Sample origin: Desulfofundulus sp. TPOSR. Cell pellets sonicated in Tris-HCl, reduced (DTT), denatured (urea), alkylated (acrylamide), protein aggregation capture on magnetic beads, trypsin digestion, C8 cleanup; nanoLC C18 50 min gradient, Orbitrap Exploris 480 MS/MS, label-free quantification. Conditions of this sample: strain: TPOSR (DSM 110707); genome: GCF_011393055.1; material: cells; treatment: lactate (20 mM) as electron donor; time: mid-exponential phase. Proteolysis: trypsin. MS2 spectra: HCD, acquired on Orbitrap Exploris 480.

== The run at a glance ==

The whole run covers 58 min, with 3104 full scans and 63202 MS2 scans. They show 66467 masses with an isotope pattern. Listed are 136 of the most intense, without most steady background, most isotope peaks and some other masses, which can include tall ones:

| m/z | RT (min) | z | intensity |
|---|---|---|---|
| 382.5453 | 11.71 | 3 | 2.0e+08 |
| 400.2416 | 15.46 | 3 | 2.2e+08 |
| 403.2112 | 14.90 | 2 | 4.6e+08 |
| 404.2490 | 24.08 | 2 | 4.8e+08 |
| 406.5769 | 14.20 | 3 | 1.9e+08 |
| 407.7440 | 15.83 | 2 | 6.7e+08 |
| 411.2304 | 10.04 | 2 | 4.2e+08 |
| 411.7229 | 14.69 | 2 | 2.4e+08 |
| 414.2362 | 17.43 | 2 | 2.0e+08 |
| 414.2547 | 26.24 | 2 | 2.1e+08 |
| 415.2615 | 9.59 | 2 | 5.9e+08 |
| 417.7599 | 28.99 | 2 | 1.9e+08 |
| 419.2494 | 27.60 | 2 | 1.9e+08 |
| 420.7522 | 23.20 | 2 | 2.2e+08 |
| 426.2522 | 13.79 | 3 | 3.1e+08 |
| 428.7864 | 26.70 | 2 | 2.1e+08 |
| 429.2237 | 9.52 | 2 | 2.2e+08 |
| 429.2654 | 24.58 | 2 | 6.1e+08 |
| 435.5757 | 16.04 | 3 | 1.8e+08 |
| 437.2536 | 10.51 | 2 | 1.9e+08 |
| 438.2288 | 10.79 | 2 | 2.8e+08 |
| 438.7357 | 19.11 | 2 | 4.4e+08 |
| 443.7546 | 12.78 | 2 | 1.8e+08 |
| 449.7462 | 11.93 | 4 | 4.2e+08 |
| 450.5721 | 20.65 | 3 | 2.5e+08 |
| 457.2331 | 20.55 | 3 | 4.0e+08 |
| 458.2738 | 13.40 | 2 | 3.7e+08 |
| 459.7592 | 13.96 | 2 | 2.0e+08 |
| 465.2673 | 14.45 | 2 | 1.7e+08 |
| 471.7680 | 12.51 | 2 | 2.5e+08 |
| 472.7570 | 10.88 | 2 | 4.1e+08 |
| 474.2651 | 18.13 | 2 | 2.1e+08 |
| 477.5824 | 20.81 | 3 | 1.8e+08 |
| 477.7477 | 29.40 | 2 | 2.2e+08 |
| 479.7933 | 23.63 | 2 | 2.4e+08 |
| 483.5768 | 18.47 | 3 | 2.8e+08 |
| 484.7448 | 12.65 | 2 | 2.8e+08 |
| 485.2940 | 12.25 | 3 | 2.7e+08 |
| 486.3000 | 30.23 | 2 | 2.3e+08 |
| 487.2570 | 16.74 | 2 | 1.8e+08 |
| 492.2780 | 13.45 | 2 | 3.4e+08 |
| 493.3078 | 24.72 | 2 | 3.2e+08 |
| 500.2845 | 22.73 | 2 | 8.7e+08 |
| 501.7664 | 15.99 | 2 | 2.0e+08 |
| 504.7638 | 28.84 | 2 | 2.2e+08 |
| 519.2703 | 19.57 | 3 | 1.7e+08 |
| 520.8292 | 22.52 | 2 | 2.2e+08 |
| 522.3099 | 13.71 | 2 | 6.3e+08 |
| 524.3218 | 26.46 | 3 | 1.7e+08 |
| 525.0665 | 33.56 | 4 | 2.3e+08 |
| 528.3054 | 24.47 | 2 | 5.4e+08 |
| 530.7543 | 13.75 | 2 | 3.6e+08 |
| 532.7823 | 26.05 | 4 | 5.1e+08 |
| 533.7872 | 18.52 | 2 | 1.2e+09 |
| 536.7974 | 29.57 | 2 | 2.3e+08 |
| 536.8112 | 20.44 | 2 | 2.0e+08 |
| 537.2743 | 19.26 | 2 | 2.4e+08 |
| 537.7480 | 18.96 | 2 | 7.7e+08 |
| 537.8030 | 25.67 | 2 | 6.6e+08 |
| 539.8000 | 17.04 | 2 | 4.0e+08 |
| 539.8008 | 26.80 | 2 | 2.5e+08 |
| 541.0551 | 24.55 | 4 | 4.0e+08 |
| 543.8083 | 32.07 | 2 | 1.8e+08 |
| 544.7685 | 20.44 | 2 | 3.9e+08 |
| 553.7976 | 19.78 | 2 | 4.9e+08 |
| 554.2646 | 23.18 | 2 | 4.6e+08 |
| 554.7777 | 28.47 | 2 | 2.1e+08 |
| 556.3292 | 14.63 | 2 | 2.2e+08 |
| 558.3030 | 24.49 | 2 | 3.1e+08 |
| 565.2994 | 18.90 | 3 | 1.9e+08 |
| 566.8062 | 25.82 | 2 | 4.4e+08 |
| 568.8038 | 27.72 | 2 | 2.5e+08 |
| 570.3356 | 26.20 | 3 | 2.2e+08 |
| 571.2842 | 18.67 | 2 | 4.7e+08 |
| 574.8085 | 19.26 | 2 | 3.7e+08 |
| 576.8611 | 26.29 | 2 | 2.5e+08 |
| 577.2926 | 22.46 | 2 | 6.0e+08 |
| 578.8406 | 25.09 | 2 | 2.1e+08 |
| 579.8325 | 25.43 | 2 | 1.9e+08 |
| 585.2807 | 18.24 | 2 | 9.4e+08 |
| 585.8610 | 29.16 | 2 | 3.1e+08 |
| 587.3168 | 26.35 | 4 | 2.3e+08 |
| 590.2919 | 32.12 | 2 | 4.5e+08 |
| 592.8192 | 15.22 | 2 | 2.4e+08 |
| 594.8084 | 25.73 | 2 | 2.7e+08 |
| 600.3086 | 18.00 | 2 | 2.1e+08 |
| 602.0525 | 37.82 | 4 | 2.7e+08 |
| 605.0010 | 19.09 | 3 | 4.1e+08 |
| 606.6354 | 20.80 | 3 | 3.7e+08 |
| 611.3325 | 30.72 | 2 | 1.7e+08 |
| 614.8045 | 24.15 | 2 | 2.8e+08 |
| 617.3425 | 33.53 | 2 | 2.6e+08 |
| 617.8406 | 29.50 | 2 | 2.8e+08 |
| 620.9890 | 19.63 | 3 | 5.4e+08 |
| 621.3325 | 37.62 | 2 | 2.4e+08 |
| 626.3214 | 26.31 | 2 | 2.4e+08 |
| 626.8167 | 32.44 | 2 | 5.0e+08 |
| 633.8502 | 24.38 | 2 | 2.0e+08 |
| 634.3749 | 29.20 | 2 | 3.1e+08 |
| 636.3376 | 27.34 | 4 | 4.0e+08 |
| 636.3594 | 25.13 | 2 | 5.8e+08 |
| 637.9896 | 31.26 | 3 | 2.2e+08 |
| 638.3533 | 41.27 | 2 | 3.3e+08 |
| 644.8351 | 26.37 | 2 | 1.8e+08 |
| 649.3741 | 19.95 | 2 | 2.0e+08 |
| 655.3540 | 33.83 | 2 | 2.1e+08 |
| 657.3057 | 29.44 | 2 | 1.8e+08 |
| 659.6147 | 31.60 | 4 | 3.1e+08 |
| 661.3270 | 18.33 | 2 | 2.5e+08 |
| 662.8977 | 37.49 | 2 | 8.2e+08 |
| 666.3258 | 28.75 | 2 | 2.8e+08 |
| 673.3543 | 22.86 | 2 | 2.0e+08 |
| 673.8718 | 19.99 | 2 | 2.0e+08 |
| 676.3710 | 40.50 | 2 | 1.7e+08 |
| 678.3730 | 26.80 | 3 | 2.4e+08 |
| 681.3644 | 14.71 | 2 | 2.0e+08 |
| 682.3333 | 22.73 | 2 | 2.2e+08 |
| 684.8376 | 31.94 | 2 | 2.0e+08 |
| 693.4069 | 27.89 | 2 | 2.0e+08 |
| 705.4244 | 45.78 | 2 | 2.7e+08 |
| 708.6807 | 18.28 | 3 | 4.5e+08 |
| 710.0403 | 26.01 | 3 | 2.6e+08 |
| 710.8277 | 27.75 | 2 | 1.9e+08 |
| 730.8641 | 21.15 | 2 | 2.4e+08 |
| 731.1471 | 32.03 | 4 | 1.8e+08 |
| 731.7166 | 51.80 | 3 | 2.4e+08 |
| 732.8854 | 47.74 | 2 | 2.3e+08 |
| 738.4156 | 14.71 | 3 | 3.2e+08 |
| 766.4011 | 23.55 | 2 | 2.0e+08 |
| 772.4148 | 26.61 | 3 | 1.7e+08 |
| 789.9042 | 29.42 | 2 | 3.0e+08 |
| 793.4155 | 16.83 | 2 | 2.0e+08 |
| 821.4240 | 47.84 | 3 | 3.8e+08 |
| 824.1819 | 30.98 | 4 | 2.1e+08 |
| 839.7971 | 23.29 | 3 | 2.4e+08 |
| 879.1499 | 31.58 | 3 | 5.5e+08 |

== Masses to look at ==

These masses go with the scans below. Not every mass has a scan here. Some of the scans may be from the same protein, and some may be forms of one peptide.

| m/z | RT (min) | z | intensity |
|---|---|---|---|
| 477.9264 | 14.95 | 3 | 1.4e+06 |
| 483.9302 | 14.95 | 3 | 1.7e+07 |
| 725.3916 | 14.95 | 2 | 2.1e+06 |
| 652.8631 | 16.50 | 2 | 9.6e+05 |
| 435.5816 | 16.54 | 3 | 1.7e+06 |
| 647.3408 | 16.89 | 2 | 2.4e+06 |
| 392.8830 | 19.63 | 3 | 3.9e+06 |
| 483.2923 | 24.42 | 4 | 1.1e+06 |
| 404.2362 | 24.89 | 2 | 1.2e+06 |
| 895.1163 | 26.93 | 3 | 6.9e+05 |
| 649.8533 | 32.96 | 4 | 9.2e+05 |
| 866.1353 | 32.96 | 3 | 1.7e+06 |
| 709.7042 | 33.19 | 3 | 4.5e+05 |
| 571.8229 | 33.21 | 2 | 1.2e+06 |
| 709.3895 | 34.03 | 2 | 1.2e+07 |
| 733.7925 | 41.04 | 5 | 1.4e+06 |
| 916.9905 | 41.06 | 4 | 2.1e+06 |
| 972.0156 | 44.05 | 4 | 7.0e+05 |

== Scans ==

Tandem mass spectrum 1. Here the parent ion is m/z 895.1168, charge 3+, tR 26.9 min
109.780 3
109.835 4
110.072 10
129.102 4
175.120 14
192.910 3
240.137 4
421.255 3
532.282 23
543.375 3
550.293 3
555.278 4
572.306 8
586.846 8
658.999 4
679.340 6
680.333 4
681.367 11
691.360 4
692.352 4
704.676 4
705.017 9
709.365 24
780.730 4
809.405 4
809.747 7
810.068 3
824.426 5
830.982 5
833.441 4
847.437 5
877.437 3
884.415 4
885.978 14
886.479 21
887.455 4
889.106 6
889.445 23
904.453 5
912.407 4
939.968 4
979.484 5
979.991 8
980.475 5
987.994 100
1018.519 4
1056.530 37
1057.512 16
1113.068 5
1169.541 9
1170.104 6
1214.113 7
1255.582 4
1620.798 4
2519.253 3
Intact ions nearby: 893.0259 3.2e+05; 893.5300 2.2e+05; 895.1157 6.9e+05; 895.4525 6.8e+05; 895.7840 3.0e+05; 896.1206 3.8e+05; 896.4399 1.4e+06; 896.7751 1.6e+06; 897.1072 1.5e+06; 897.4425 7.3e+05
Annotated peaks: {"y1 +R": 175.120, "y3 +FV": 421.255, "y4 +E": 550.293, "y5 +E": 679.340, "y8++ +IRD": 532.282, "y17++": 987.994, "y18++ +H": 1056.530, "y19++ +L": 1113.068, "y21+++ +SN": 809.405, "b6": 572.306, "b7 +H": 709.365, "b9 +PA": 877.437, "b16": 1620.798, "y17-NH3++": 979.484, "b3-H2O": 240.137, "b6-NH3": 555.278, "b7-H2O": 691.360, "a7": 681.367, "precursor-H2O+++": 889.106, "precursor-NH3+++": 889.445, "imm. H": 110.072, "y17-NH3++ iso1": 979.991}
Peptide call: GSLSNLHPAASLYHGDIRDEEFVR [fairly high]
Source protein: UDP-glucose 4-epimerase (SAMN02745219_02182, A0A1M6I1E2, Desulfofundulus thermosubterraneus)

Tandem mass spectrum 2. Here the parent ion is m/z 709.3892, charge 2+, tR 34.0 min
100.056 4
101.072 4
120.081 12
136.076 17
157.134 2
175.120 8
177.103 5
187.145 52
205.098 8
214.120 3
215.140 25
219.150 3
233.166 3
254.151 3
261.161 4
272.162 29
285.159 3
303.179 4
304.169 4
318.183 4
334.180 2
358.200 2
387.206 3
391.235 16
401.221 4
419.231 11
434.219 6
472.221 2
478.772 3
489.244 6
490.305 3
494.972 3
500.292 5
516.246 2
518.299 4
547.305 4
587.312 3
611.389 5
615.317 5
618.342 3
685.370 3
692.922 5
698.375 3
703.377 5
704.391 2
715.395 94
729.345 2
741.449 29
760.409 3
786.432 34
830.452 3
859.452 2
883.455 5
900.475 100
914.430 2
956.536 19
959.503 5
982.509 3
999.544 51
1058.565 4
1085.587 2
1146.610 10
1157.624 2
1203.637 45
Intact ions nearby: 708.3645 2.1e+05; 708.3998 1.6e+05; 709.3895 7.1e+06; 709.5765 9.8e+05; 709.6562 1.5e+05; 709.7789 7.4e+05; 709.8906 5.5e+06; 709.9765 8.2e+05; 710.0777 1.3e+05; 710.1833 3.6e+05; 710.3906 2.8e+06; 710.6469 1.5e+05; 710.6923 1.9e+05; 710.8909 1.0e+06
Annotated peaks: {"y1 +R": 175.120, "y2 +Q": 303.179, "y3 +M": 434.219, "y4 +L": 547.305, "y5 +A": 618.342, "y6 +P": 715.395, "y6++": 358.200, "y7 +A": 786.432, "y8 +N": 900.475, "y9 +V": 999.544, "y10 +F": 1146.610, "y11 +G": 1203.637, "b2 +TL": 215.140, "b3 +G": 272.162, "b4 +F": 419.231, "b5 +V": 518.299, "b7 +NA": 703.377, "y6-NH3": 698.375, "y8-NH3": 883.455, "y9-NH3": 982.509, "b3-H2O": 254.151, "b4-H2O": 401.221, "b5-H2O": 500.292, "b6-NH3": 615.317, "b7-H2O": 685.370, "a2": 187.145, "a4": 391.235, "a5": 490.305, "internal-GF-CO": 177.103, "internal-GF": 205.098, "internal-VN": 214.120, "internal-VNA": 285.159, "internal-GFV": 304.169, "internal-LGF": 318.183, "imm. Q": 101.072, "imm. F": 120.081}
Peptide call: TLGFVNAPALMQR [high]
Source protein: Aspartate aminotransferase (SAMN02745219_03478, A0A1M6MMJ2, Desulfofundulus thermosubterraneus)

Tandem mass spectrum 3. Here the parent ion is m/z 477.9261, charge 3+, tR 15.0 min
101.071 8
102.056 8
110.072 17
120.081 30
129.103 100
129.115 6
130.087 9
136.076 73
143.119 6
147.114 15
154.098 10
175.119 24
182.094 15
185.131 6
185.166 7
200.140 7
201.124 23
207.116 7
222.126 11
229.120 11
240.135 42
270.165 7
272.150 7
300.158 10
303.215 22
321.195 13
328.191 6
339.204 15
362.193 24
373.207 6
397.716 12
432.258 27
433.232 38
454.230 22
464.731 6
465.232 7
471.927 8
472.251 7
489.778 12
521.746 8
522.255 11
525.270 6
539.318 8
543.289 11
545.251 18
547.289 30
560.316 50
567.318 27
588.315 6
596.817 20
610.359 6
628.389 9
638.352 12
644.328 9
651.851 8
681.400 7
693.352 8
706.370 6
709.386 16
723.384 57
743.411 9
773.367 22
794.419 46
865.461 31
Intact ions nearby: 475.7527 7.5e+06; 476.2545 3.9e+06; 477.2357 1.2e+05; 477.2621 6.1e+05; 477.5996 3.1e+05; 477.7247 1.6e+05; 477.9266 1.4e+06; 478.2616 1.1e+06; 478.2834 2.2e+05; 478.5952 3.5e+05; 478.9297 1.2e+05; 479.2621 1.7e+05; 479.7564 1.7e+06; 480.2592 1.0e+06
Annotated peaks: {"y1 +R": 175.119, "y2 +K": 303.215, "y3 +E": 432.258, "y4 +Q": 560.316, "y5 +Y": 723.384, "y5++": 362.193, "y6 +A": 794.419, "y6++": 397.716, "y7 +A": 865.461, "y7++": 433.232, "y8++ +I": 489.778, "y9++ +D": 547.289, "y10++ +V": 596.817, "b2 +(-18.01)-EK": 240.135, "b3 +V": 339.204, "b4 +D": 454.230, "b5 +I": 567.318, "b6 +A": 638.352, "b7 +A": 709.386, "y4-NH3": 543.289, "y4-NH3++": 272.150, "y10-NH3++": 588.315, "b2-H2O": 222.126, "b3-H2O": 321.195, "a5": 539.318, "a6": 610.359, "a7": 681.400, "precursor-H2O+++": 471.927, "precursor-NH3+++": 472.251, "internal-IA": 185.131, "internal-DI-CO": 201.124, "internal-DI": 229.120, "internal-DIA": 300.158, "imm. Q": 101.071, "imm. E": 102.056, "imm. R": 129.115, "imm. Y": 136.076}
Peptide call: (-18.01)-EKVDIAAYQEKR [medium]
Source protein: Aspartate aminotransferase (SAMN02745219_03478, A0A1M6MMJ2, Desulfofundulus thermosubterraneus), if the peptide is right

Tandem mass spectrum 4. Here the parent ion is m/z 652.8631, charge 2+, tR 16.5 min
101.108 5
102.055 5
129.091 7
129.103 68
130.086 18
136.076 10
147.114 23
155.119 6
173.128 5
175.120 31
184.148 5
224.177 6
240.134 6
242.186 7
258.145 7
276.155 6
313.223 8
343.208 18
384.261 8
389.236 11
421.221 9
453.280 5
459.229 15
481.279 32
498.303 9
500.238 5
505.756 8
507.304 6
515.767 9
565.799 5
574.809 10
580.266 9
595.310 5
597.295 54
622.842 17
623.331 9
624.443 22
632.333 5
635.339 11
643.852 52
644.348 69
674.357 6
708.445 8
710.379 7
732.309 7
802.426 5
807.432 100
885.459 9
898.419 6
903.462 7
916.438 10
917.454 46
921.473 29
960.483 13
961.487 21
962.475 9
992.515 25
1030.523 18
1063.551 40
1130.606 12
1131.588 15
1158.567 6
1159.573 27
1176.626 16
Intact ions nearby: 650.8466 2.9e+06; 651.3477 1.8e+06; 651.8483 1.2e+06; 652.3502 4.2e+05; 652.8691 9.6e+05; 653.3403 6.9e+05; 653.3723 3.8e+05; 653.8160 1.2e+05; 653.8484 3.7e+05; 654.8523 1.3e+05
Annotated peaks: {"y1 +R": 175.120, "y4 +GMH": 500.238, "y5 +P": 597.295, "y6 +I": 710.379, "y7 +P": 807.432, "y8 +N": 921.473, "y9 +A": 992.515, "y10 +A": 1063.551, "y11 +L": 1176.626, "b2 +KL": 242.186, "b3 +A": 313.223, "b4 +A": 384.261, "b5 +N": 498.303, "b7 +PI": 708.445, "b11": 1130.606, "y5-NH3": 580.266, "b2-H2O": 224.177, "b5-NH3": 481.279, "a1": 101.108, "precursor-H2O++": 643.852, "precursor-NH3++": 644.348}
Peptide call: KLAANPIPGMHR [fairly high]
Source protein: Aspartate aminotransferase (SAMN02745219_03478, A0A1M6MMJ2, Desulfofundulus thermosubterraneus)

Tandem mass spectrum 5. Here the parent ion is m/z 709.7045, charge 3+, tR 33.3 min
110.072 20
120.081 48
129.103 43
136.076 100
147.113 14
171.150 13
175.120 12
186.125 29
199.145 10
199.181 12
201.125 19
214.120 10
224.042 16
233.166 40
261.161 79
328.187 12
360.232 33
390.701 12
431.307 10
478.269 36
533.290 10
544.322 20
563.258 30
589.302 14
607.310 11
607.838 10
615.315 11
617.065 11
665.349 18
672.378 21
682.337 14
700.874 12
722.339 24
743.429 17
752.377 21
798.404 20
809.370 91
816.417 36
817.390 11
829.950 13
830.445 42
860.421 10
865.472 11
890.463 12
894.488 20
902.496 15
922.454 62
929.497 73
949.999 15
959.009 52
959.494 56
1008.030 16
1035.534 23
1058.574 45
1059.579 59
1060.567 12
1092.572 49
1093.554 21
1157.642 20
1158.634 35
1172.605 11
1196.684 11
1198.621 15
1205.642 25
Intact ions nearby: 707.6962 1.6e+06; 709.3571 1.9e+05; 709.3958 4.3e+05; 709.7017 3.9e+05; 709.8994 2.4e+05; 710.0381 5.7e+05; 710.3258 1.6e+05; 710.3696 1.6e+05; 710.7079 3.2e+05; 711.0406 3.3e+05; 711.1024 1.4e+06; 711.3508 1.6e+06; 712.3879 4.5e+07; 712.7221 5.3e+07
Annotated peaks: {"y1 +K": 147.113, "y4 +PYA": 478.269, "y5 +E": 607.310, "y6 +D": 722.339, "y7 +S": 809.370, "y8 +I": 922.454, "y9 +L": 1035.534, "y10 +Y": 1198.621, "b2 +KG": 186.125, "b8": 816.417, "b9 +I": 929.497, "b10 +Y": 1092.572, "b11 +L": 1205.642, "y1-H2O": 129.103, "y2-NH3": 201.125, "y5-H2O": 589.302, "b8-H2O": 798.404, "b14-NH3++": 752.377, "imm. Y": 136.076}
Peptide call: KGQ(+0.98)ELGTTIYLISDEPYAK [fairly high]
Source protein: a variant or close relative of Aspartate aminotransferase (SAMN02745219_03478, A0A1M6MMJ2, Desulfofundulus thermosubterraneus)

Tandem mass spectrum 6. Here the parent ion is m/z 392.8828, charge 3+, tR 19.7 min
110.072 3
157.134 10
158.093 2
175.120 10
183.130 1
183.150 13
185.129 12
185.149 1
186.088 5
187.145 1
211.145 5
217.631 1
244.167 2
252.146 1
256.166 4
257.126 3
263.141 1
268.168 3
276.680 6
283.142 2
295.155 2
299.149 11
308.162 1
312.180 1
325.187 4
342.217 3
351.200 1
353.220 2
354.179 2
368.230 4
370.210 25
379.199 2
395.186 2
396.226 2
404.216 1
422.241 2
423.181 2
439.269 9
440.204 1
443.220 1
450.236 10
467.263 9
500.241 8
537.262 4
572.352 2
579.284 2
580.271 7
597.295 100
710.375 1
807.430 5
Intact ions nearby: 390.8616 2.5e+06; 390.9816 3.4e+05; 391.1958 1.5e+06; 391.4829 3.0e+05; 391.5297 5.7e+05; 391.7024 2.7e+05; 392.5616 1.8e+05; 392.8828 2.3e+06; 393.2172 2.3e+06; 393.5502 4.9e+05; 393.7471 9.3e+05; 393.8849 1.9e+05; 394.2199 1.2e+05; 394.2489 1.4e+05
Against scan 4, the neutral mass is about 128.09 Da lighter. Shared peaks include scan 4's y1, y4, y5, y6 and y7. Shifted by that mass: scan 4's b5 to 370.210 (b4 here).
Annotated peaks: {"y1 +R": 175.120, "y2 +H": 312.180, "y3 +M": 443.220, "y4 +G": 500.241, "y5 +P": 597.295, "y5++": 299.149, "y6 +I": 710.375, "y7 +P": 807.430, "y7++": 404.216, "b2 +LA": 185.129, "b3 +A": 256.166, "b4 +N": 370.210, "b5 +P": 467.263, "y1-NH3": 158.093, "y2-NH3": 295.155, "y5-NH3": 580.271, "b5-NH3": 450.236, "a2": 157.134, "a4": 342.217, "a5": 439.269, "internal-PI-CO": 183.150, "internal-AN": 186.088, "internal-PI": 211.145, "internal-AAN": 257.126, "internal-IPG": 268.168, "internal-ANP": 283.142, "internal-NPI": 325.187, "internal-AANP": 354.179, "internal-ANPI": 396.226, "internal-NPIP": 422.241, "internal-PGMH": 423.181, "imm. H": 110.072}
Peptide call: LAANPIPGMHR [high]
Source protein: Aspartate aminotransferase (SAMN02745219_03478, A0A1M6MMJ2, Desulfofundulus thermosubterraneus)

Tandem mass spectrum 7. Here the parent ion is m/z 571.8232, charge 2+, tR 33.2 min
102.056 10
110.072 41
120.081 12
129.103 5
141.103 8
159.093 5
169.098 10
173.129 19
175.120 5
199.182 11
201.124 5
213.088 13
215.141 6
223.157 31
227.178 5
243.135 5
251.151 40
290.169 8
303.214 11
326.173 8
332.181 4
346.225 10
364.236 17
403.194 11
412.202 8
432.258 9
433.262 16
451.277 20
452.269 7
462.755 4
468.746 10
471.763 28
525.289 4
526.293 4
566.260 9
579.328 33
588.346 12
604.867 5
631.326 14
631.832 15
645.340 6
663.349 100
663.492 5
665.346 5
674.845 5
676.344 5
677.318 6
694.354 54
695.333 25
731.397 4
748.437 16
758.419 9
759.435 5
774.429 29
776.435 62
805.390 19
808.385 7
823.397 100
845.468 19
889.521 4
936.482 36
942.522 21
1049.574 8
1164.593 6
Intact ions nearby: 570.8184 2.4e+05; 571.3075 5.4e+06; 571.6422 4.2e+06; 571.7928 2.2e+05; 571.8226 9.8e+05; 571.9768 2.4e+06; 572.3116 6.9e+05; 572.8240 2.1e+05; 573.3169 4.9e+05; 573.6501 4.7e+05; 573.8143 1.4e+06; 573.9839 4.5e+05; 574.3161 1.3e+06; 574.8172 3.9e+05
Annotated peaks: {"y1 +R": 175.120, "y5": 588.346, "y6 +W": 774.429, "y7 +A": 845.468, "y8 +P": 942.522, "y8++": 471.763, "b2 +SL": 201.124, "y8-H2O++": 462.755, "a2": 173.129, "imm. W": 159.093}
Peptide call: SLPAWTQLAR [fairly high]
Source protein: Aspartate aminotransferase (SAMN02745219_03478, A0A1M6MMJ2, Desulfofundulus thermosubterraneus)

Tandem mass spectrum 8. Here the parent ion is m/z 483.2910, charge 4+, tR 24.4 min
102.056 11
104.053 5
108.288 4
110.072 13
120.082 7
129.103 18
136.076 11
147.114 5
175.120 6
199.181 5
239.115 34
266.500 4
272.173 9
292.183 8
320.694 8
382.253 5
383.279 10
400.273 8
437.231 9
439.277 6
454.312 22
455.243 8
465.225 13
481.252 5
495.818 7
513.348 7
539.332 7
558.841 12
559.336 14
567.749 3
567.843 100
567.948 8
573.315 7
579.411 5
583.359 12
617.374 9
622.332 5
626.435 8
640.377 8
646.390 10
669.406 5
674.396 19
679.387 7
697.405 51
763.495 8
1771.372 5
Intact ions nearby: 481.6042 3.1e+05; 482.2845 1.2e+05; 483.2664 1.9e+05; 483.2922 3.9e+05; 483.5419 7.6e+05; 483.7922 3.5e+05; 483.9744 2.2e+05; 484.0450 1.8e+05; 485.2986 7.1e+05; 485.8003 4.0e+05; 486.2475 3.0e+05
Annotated peaks: {"y1 +R": 175.120, "y2 +P": 272.173, "y3 +K": 400.273, "y4 +L": 513.348, "y5 +L": 626.435, "y6 +H": 763.495, "y6++": 382.253, "y7++ +N": 439.277, "y8++ +I": 495.818, "y9++ +S": 539.332, "y10++ +G": 567.843, "y11++ +V": 617.374, "y13++ +GG": 674.396, "b3 +RIL": 383.279, "b4 +A": 454.312, "b5 +E": 583.359, "b5++": 292.183, "b6 +G": 640.377, "b6++": 320.694, "b7 +G": 697.405, "y10-H2O++": 558.841, "y10-NH3++": 559.336, "b7-H2O": 679.387, "a7": 669.406, "imm. E": 102.056, "imm. H": 110.072}
Peptide call: RILAEGGVGSINHLLKPR [high]
Source protein: 5'-methylthioadenosine phosphorylase (SAMN02745219_00938, A0A1M6DJF8, Desulfofundulus thermosubterraneus)

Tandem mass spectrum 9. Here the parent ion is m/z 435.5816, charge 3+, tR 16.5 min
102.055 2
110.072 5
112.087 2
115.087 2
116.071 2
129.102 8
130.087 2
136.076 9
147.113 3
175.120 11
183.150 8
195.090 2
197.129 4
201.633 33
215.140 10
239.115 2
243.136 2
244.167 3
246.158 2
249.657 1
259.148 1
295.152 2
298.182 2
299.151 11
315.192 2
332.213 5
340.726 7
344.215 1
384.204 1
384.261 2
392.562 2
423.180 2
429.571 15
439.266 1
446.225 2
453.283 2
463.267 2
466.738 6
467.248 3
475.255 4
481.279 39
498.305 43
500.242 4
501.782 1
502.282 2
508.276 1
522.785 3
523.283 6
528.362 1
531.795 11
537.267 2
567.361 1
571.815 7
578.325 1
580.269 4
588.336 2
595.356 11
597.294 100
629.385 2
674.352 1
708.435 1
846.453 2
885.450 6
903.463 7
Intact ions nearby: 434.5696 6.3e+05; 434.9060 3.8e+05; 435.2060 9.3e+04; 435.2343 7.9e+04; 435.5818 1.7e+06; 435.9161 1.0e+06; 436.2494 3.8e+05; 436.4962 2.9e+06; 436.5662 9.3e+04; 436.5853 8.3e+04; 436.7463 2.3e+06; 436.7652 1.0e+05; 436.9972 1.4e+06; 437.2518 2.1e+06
Same neutral mass as scan 4, in a different charge state and at about the same time. The peaks in common include that scan's b4, b5, b7, y1, y4 and y5.
Annotated peaks: {"y1 +R": 175.120, "y4 +GMH": 500.242, "y5 +P": 597.294, "y5++": 299.151, "b4": 384.261, "b5 +N": 498.305, "b5++": 249.657, "b6 +P": 595.356, "b6++": 298.182, "b7 +I": 708.435, "y2-NH3": 295.152, "y5-NH3": 580.269, "b5-NH3": 481.279, "b6-NH3": 578.325, "a6": 567.361, "internal-PGMH": 423.180, "imm. H": 110.072, "imm. R-NH3": 112.087}
Peptide call: KLAANPIPGMHR [high]
Source protein: Aspartate aminotransferase (SAMN02745219_03478, A0A1M6MMJ2, Desulfofundulus thermosubterraneus)

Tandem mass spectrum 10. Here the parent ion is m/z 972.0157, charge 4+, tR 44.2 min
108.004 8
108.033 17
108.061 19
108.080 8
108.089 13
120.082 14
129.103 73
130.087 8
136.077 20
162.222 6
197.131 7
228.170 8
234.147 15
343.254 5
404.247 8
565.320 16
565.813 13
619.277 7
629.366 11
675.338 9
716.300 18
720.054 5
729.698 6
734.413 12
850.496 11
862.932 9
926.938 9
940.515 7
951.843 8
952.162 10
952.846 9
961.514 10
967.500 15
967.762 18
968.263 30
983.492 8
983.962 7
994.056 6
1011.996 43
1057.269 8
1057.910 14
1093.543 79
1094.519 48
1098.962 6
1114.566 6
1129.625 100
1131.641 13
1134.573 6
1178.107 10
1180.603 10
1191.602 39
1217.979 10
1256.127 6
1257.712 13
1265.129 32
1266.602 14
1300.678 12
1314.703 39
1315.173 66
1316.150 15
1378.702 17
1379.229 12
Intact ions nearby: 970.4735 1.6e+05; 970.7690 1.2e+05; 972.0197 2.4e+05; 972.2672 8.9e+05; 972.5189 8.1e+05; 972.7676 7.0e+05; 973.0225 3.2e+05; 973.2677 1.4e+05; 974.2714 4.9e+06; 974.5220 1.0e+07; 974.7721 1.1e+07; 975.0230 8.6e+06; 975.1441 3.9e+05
Annotated peaks: none made
Peptide call: none found

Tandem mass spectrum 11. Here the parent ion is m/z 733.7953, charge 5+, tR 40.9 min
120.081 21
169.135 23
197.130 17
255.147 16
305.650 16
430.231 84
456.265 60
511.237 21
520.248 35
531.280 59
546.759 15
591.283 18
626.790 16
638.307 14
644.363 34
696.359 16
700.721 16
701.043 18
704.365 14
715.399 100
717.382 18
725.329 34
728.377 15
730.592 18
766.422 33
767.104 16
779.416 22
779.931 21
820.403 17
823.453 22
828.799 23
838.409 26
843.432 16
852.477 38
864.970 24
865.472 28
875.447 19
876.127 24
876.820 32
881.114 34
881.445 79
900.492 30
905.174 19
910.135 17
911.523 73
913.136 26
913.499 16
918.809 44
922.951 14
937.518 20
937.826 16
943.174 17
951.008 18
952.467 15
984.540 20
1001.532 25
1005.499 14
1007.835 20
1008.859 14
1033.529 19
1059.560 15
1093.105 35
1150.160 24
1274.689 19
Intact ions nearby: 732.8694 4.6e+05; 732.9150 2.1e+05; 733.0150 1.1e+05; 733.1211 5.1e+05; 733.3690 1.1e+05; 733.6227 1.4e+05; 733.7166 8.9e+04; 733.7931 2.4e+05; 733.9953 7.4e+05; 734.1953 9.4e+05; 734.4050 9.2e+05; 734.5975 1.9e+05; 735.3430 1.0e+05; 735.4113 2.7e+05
Annotated peaks: {"y4": 430.231, "y5 +T": 531.280, "y6 +I": 644.363, "y7 +A": 715.399, "y9 +PV": 911.523, "y9++": 456.265, "y20++": 1093.105, "y23+++ +SVI": 828.799, "y24+++ +A": 852.477, "y26+++ +SA": 905.174, "y27+++ +N": 943.174, "b7": 725.329, "b8 +L": 838.409, "b10++ +NS": 520.248, "b12++ +AA": 591.283, "b25+++": 881.114, "b26+++ +I": 918.809, "b8-H2O": 820.403, "b10-H2O++": 511.237, "b11-H2O++": 546.759, "internal-PV-CO": 169.135, "internal-PV": 197.130, "b25+++ iso1": 881.445}
Peptide call: SGEHQVSLNSAASVIGALDKD(+14.02)RYEVIPVAITPEGK [very low]; SGEHQVSLNSAASVIGALD(+14.02)KDRYEVIPVAITPEGK [very low]; SGEHQVSLNSAASVIGALDKDRYE(+14.02)VIPVAITPEGK [very low]
Source protein: D-alanine--D-alanine ligase (ddl, A0A1M6G5H6, Desulfofundulus thermosubterraneus), if the peptide is right

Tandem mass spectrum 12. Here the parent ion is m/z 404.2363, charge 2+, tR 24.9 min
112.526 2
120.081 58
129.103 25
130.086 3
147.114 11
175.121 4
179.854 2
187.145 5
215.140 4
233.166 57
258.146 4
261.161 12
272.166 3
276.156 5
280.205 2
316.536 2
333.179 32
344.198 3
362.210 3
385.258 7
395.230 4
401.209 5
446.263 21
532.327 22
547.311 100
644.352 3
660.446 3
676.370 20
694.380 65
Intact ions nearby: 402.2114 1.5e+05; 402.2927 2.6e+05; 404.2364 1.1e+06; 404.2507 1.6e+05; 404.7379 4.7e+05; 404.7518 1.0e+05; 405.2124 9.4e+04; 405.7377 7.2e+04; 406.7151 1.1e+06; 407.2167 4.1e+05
Annotated peaks: {"y1 +K": 147.114, "y2 +E": 276.156, "y3 +G": 333.179, "y4 +I": 446.263, "y5 +T": 547.311, "y6 +F": 694.380, "b2 +LF": 261.161, "b3 +T": 362.210, "y1-H2O": 129.103, "y1-NH3": 130.086, "y2-H2O": 258.146, "y6-H2O": 676.370, "b3-H2O": 344.198, "a2": 233.166, "precursor-H2O++": 395.230, "internal-TI-CO": 187.145, "internal-TI": 215.140, "imm. F": 120.081}
Peptide call: LFTIGEK [high]
Source protein: 5'-methylthioadenosine phosphorylase (SAMN02745219_00938, A0A1M6DJF8, Desulfofundulus thermosubterraneus)

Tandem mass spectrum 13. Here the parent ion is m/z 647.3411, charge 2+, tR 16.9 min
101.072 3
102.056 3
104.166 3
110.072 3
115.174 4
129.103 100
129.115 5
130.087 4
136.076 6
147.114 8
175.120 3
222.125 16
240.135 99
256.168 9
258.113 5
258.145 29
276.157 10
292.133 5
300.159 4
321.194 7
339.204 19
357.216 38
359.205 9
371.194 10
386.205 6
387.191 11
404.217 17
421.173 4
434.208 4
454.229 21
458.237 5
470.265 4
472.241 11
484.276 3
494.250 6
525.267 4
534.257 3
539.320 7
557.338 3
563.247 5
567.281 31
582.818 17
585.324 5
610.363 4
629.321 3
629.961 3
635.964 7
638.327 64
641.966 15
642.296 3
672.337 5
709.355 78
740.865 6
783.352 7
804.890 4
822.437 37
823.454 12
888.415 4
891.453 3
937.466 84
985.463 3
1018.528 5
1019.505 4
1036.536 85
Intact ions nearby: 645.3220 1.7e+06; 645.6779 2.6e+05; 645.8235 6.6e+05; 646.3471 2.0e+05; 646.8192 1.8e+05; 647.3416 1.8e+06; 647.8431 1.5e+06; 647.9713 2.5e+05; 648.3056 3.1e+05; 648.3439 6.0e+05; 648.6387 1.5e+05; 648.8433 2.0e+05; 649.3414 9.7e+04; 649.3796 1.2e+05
Annotated peaks: {"y1 +K": 147.114, "y2 +E": 276.157, "y3 +Q": 404.217, "y4 +Y": 567.281, "y5 +A": 638.327, "y6 +A": 709.355, "y7 +I": 822.437, "y8 +D": 937.466, "y9 +V": 1036.536, "y10++ +K": 582.818, "b2 +EK": 258.145, "b3 +V": 357.216, "b4 +D": 472.241, "b5 +I": 585.324, "b9": 1018.528, "y1-H2O": 129.103, "y1-NH3": 130.087, "y3-H2O": 386.205, "y3-NH3": 387.191, "y9-NH3": 1019.505, "b2-H2O": 240.135, "b3-H2O": 339.204, "b4-H2O": 454.229, "a1": 102.056, "internal-IAA": 256.168, "internal-YQ": 292.133, "internal-DIA": 300.159, "internal-DIAA": 371.194, "internal-YQE": 421.173, "internal-AAYQ": 434.208, "imm. Q": 101.072, "imm. Y": 136.076}
Peptide call: EKVDIAAYQEK [high]
Source protein: Aspartate aminotransferase (SAMN02745219_03478, A0A1M6MMJ2, Desulfofundulus thermosubterraneus)

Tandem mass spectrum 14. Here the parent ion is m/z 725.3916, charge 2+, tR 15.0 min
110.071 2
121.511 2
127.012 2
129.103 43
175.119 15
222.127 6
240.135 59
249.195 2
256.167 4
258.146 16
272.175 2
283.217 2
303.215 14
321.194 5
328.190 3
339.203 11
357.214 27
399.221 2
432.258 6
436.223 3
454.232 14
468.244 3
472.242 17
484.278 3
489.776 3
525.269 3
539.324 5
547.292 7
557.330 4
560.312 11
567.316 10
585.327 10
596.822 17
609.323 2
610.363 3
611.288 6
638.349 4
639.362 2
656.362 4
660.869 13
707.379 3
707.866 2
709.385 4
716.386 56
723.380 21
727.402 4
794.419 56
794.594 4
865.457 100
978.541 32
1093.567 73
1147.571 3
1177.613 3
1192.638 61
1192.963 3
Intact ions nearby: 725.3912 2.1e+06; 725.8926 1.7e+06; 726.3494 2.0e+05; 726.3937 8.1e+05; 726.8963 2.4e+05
Relative to scan 13, this peptide measures about 156.10 Da heavier. Shared peaks include that scan's b2, b3, b4 and b5. Moved by the same mass: that scan's y1 to 303.215 (y2 here), y2 to 432.258 (y3 here), y3 to 560.312 (y4 here), y4 to 723.380 (y5 here), y5 to 794.419 (y6 here).
Annotated peaks: {"y1 +R": 175.119, "y2 +K": 303.215, "y3 +E": 432.258, "y4 +Q": 560.312, "y5 +Y": 723.380, "y6 +A": 794.419, "y7 +A": 865.457, "y8 +I": 978.541, "y8++": 489.776, "y9 +D": 1093.567, "y9++": 547.292, "y10 +V": 1192.638, "y10++": 596.822, "y11++ +K": 660.869, "b2 +EK": 258.146, "b3 +V": 357.214, "b4 +D": 472.242, "b5 +I": 585.327, "b6 +A": 656.362, "b7 +A": 727.402, "b10 +YQE": 1147.571, "b2-H2O": 240.135, "b3-H2O": 339.203, "b4-H2O": 454.232, "b5-H2O": 567.316, "b6-H2O": 638.349, "b7-H2O": 709.385, "a5": 557.330, "precursor-H2O++": 716.386, "internal-IAA": 256.167, "internal-VDI": 328.190}
Peptide call: EKVDIAAYQEKR [high]
Source protein: Aspartate aminotransferase (SAMN02745219_03478, A0A1M6MMJ2, Desulfofundulus thermosubterraneus)

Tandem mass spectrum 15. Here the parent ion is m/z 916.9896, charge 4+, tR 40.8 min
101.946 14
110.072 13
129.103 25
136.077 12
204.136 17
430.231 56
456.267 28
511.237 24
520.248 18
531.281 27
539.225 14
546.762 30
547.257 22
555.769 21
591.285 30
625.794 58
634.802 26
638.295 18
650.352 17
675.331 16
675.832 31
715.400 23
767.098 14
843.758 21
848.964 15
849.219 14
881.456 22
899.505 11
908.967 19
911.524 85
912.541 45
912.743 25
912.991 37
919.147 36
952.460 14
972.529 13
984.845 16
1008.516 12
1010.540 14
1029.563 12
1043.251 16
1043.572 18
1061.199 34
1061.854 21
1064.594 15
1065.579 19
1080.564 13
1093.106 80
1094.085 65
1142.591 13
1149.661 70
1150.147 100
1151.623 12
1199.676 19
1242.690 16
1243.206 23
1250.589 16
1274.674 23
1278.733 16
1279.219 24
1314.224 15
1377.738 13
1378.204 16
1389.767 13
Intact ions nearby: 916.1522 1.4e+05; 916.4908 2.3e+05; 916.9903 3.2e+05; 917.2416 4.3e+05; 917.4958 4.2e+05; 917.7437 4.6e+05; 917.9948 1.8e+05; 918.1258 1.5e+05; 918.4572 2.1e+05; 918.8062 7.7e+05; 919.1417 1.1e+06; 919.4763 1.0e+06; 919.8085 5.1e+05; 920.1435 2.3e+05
Annotated peaks: {"y2 +GK": 204.136, "y4 +PE": 430.231, "y5 +T": 531.281, "y7 +AI": 715.400, "y9 +PV": 911.524, "y9++": 456.267, "y17++": 972.529, "y19++ +AL": 1064.594, "y20++ +G": 1093.106, "y23++ +SVI": 1242.690, "b5": 539.225, "b6 +V": 638.295, "b9 +SLN": 952.460, "b10++ +S": 520.248, "b11++ +A": 555.769, "b12++ +A": 591.285, "b13++ +S": 634.802, "y1-H2O": 129.103, "b10-H2O++": 511.237, "b11-H2O++": 546.762, "b11-NH3++": 547.257, "b13-H2O": 1250.589, "b13-H2O++": 625.794, "b14-H2O++": 675.331, "precursor-NH3++++": 912.743, "imm. H": 110.072, "imm. Y": 136.077, "precursor-NH3++++ iso1": 912.991}
Peptide call: SGEHQVSLNSAASVIGALDKD(+14.02)RYEVIPVAITPEGK [very low]; SGEHQVSLNSAASVIGALD(+14.02)KDRYEVIPVAITPEGK [very low]; SGEHQVSLNSAASVIGALDKDRYE(+14.02)VIPVAITPEGK [very low]
Source protein: D-alanine--D-alanine ligase (ddl, A0A1M6G5H6, Desulfofundulus thermosubterraneus), if the peptide is right

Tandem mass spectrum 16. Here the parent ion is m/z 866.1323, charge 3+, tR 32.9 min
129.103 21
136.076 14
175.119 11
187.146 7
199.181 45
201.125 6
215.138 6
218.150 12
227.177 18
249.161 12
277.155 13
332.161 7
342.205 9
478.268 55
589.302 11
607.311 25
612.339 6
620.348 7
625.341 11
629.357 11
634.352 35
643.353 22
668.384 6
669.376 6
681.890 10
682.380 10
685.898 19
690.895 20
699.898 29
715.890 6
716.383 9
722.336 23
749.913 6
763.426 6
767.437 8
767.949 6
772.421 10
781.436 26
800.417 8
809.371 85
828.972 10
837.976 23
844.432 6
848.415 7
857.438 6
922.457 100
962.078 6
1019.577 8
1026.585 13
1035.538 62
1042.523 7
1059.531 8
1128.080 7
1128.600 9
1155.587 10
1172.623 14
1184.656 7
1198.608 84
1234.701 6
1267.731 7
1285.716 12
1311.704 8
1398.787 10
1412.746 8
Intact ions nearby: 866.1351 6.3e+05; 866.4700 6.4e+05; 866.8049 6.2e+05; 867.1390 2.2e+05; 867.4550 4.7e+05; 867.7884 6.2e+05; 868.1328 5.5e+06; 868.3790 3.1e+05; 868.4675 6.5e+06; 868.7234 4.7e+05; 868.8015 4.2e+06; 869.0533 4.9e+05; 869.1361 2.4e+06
Relative to scan 5, this peptide measures about 469.28 Da heavier. The peaks in common include scan 5's y4, y5, y6, y7, y8, y9 and y10. Moved by the same mass: that scan's b8 to 1285.716 (b12 here), b9 to 1398.787 (b13 here).
Annotated peaks: {"y2 +AK": 218.150, "y4 +PY": 478.268, "y5 +E": 607.311, "y6 +D": 722.336, "y7 +S": 809.371, "y8 +I": 922.457, "y9 +L": 1035.538, "y10 +Y": 1198.608, "y11 +I": 1311.704, "y12 +T": 1412.746, "b2 +LL": 227.177, "b3 +D": 342.205, "b9": 1026.585, "b11 +GT": 1184.656, "b12 +T": 1285.716, "b12++": 643.353, "b13 +I": 1398.787, "b13++": 699.898, "b14++ +Y": 781.436, "b15++ +L": 837.976, "y1-H2O": 129.103, "y2-NH3": 201.125, "y5-H2O": 589.302, "b7-NH3": 767.437, "b12-H2O++": 634.352, "b13-H2O++": 690.895, "b14-H2O++": 772.421, "b15-H2O++": 828.972, "a2": 199.181, "internal-TI-CO": 187.146, "internal-TI": 215.138, "internal-IY-CO": 249.161, "internal-IY": 277.155, "internal-PYA": 332.161, "imm. Y": 136.076}
Peptide call: LLDKKGQ(+0.98)ELGTTIYLISDEPYAK [fairly high]
Source protein: a variant or close relative of Aspartate aminotransferase (SAMN02745219_03478, A0A1M6MMJ2, Desulfofundulus thermosubterraneus)

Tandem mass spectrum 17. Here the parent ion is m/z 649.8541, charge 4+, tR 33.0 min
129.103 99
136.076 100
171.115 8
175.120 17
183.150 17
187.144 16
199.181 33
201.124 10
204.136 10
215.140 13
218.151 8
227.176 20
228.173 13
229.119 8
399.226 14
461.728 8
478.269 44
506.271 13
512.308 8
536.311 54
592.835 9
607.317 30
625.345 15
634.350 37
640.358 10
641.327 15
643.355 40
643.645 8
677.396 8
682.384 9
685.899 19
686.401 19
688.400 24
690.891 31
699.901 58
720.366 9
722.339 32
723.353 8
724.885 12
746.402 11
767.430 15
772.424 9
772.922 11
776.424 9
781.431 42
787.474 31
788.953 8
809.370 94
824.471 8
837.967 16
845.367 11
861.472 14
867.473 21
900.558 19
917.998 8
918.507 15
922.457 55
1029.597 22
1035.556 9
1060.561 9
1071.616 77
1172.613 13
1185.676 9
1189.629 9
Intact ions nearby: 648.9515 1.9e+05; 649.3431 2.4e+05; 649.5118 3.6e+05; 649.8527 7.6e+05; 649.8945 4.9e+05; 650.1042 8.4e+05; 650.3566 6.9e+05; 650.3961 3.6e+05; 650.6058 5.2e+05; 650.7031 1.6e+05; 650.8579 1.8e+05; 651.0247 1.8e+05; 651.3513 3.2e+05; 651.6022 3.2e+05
Same neutral mass as scan 16, in a different charge state and at about the same time. Recurring here: that scan's b15++, y2, y4, y5, y6, y7, y8 and y9.
Annotated peaks: {"y2 +AK": 218.151, "y4 +PY": 478.269, "y5 +E": 607.317, "y6 +D": 722.339, "y7 +S": 809.370, "y8 +I": 922.457, "y8++": 461.728, "y9 +L": 1035.556, "b2 +LL": 227.176, "b11++": 592.835, "b12++ +T": 643.355, "b13++ +I": 699.901, "b14++ +Y": 781.431, "b15++ +L": 837.967, "y1-H2O": 129.103, "y2-NH3": 201.124, "b7-NH3": 767.430, "b12-H2O++": 634.350, "b13-H2O++": 690.891, "b14-H2O++": 772.424, "b14-NH3++": 772.922, "a2": 199.181, "internal-LG": 171.115, "internal-TI-CO": 187.144, "internal-TI": 215.140, "internal-LD": 229.119, "imm. Y": 136.076}
Peptide call: LLDKKGQ(+0.98)ELGTTIYLISDEPYAK [fairly high]
Source protein: a variant or close relative of Aspartate aminotransferase (SAMN02745219_03478, A0A1M6MMJ2, Desulfofundulus thermosubterraneus)

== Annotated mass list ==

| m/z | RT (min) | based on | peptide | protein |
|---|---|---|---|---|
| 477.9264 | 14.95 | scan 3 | (-18.01)-EKVDIAAYQEKR (uncertain) | Aspartate aminotransferase (A0A1M6MMJ2), if the peptide is right |
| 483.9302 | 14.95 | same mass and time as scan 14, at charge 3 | EKVDIAAYQEKR | Aspartate aminotransferase (A0A1M6MMJ2) |
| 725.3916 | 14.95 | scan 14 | EKVDIAAYQEKR | Aspartate aminotransferase (A0A1M6MMJ2) |
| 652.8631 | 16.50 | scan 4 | KLAANPIPGMHR | Aspartate aminotransferase (A0A1M6MMJ2) |
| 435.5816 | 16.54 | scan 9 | KLAANPIPGMHR | Aspartate aminotransferase (A0A1M6MMJ2) |
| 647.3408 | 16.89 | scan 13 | EKVDIAAYQEK | Aspartate aminotransferase (A0A1M6MMJ2) |
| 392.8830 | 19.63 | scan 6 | LAANPIPGMHR | Aspartate aminotransferase (A0A1M6MMJ2) |
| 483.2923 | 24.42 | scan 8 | RILAEGGVGSINHLLKPR | 5'-methylthioadenosine phosphorylase (A0A1M6DJF8) |
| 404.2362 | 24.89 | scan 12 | LFTIGEK | 5'-methylthioadenosine phosphorylase (A0A1M6DJF8) |
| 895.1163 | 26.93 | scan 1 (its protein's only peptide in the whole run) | GSLSNLHPAASLYHGDIRDEEFVR | UDP-glucose 4-epimerase (A0A1M6I1E2) (rests on one peptide) |
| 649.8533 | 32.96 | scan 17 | LLDKKGQ(+0.98)ELGTTIYLISDEPYAK | a variant or close relative of Aspartate aminotransferase (A0A1M6MMJ2) |
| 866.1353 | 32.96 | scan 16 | LLDKKGQ(+0.98)ELGTTIYLISDEPYAK | a variant or close relative of Aspartate aminotransferase (A0A1M6MMJ2) |
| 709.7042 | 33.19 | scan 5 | KGQ(+0.98)ELGTTIYLISDEPYAK | a variant or close relative of Aspartate aminotransferase (A0A1M6MMJ2) |
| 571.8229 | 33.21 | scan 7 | SLPAWTQLAR | Aspartate aminotransferase (A0A1M6MMJ2) |
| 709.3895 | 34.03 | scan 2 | TLGFVNAPALMQR | Aspartate aminotransferase (A0A1M6MMJ2) |
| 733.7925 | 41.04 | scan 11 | SGEHQVSLNSAASVIGALDKD(+14.02)RYEVIPVAITPEGK (only a guess) | ddl, if the peptide is right |
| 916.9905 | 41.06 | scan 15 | SGEHQVSLNSAASVIGALDKD(+14.02)RYEVIPVAITPEGK (only a guess) | ddl, if the peptide is right |
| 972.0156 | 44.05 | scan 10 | unknown | - |

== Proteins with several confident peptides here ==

- Scans 2, 4, 5, 6, 7, 9, 13, 14, 16 and 17: 8 peptides of Aspartate aminotransferase (SAMN02745219_03478, A0A1M6MMJ2, Desulfofundulus thermosubterraneus) or of its close relatives. Scan 3 may belong here too.
- Scans 8 and 12: 2 peptides of 5'-methylthioadenosine phosphorylase (SAMN02745219_00938, A0A1M6DJF8, Desulfofundulus thermosubterraneus). These scans cover residues 54-60 and 94-111 of its 276 residues.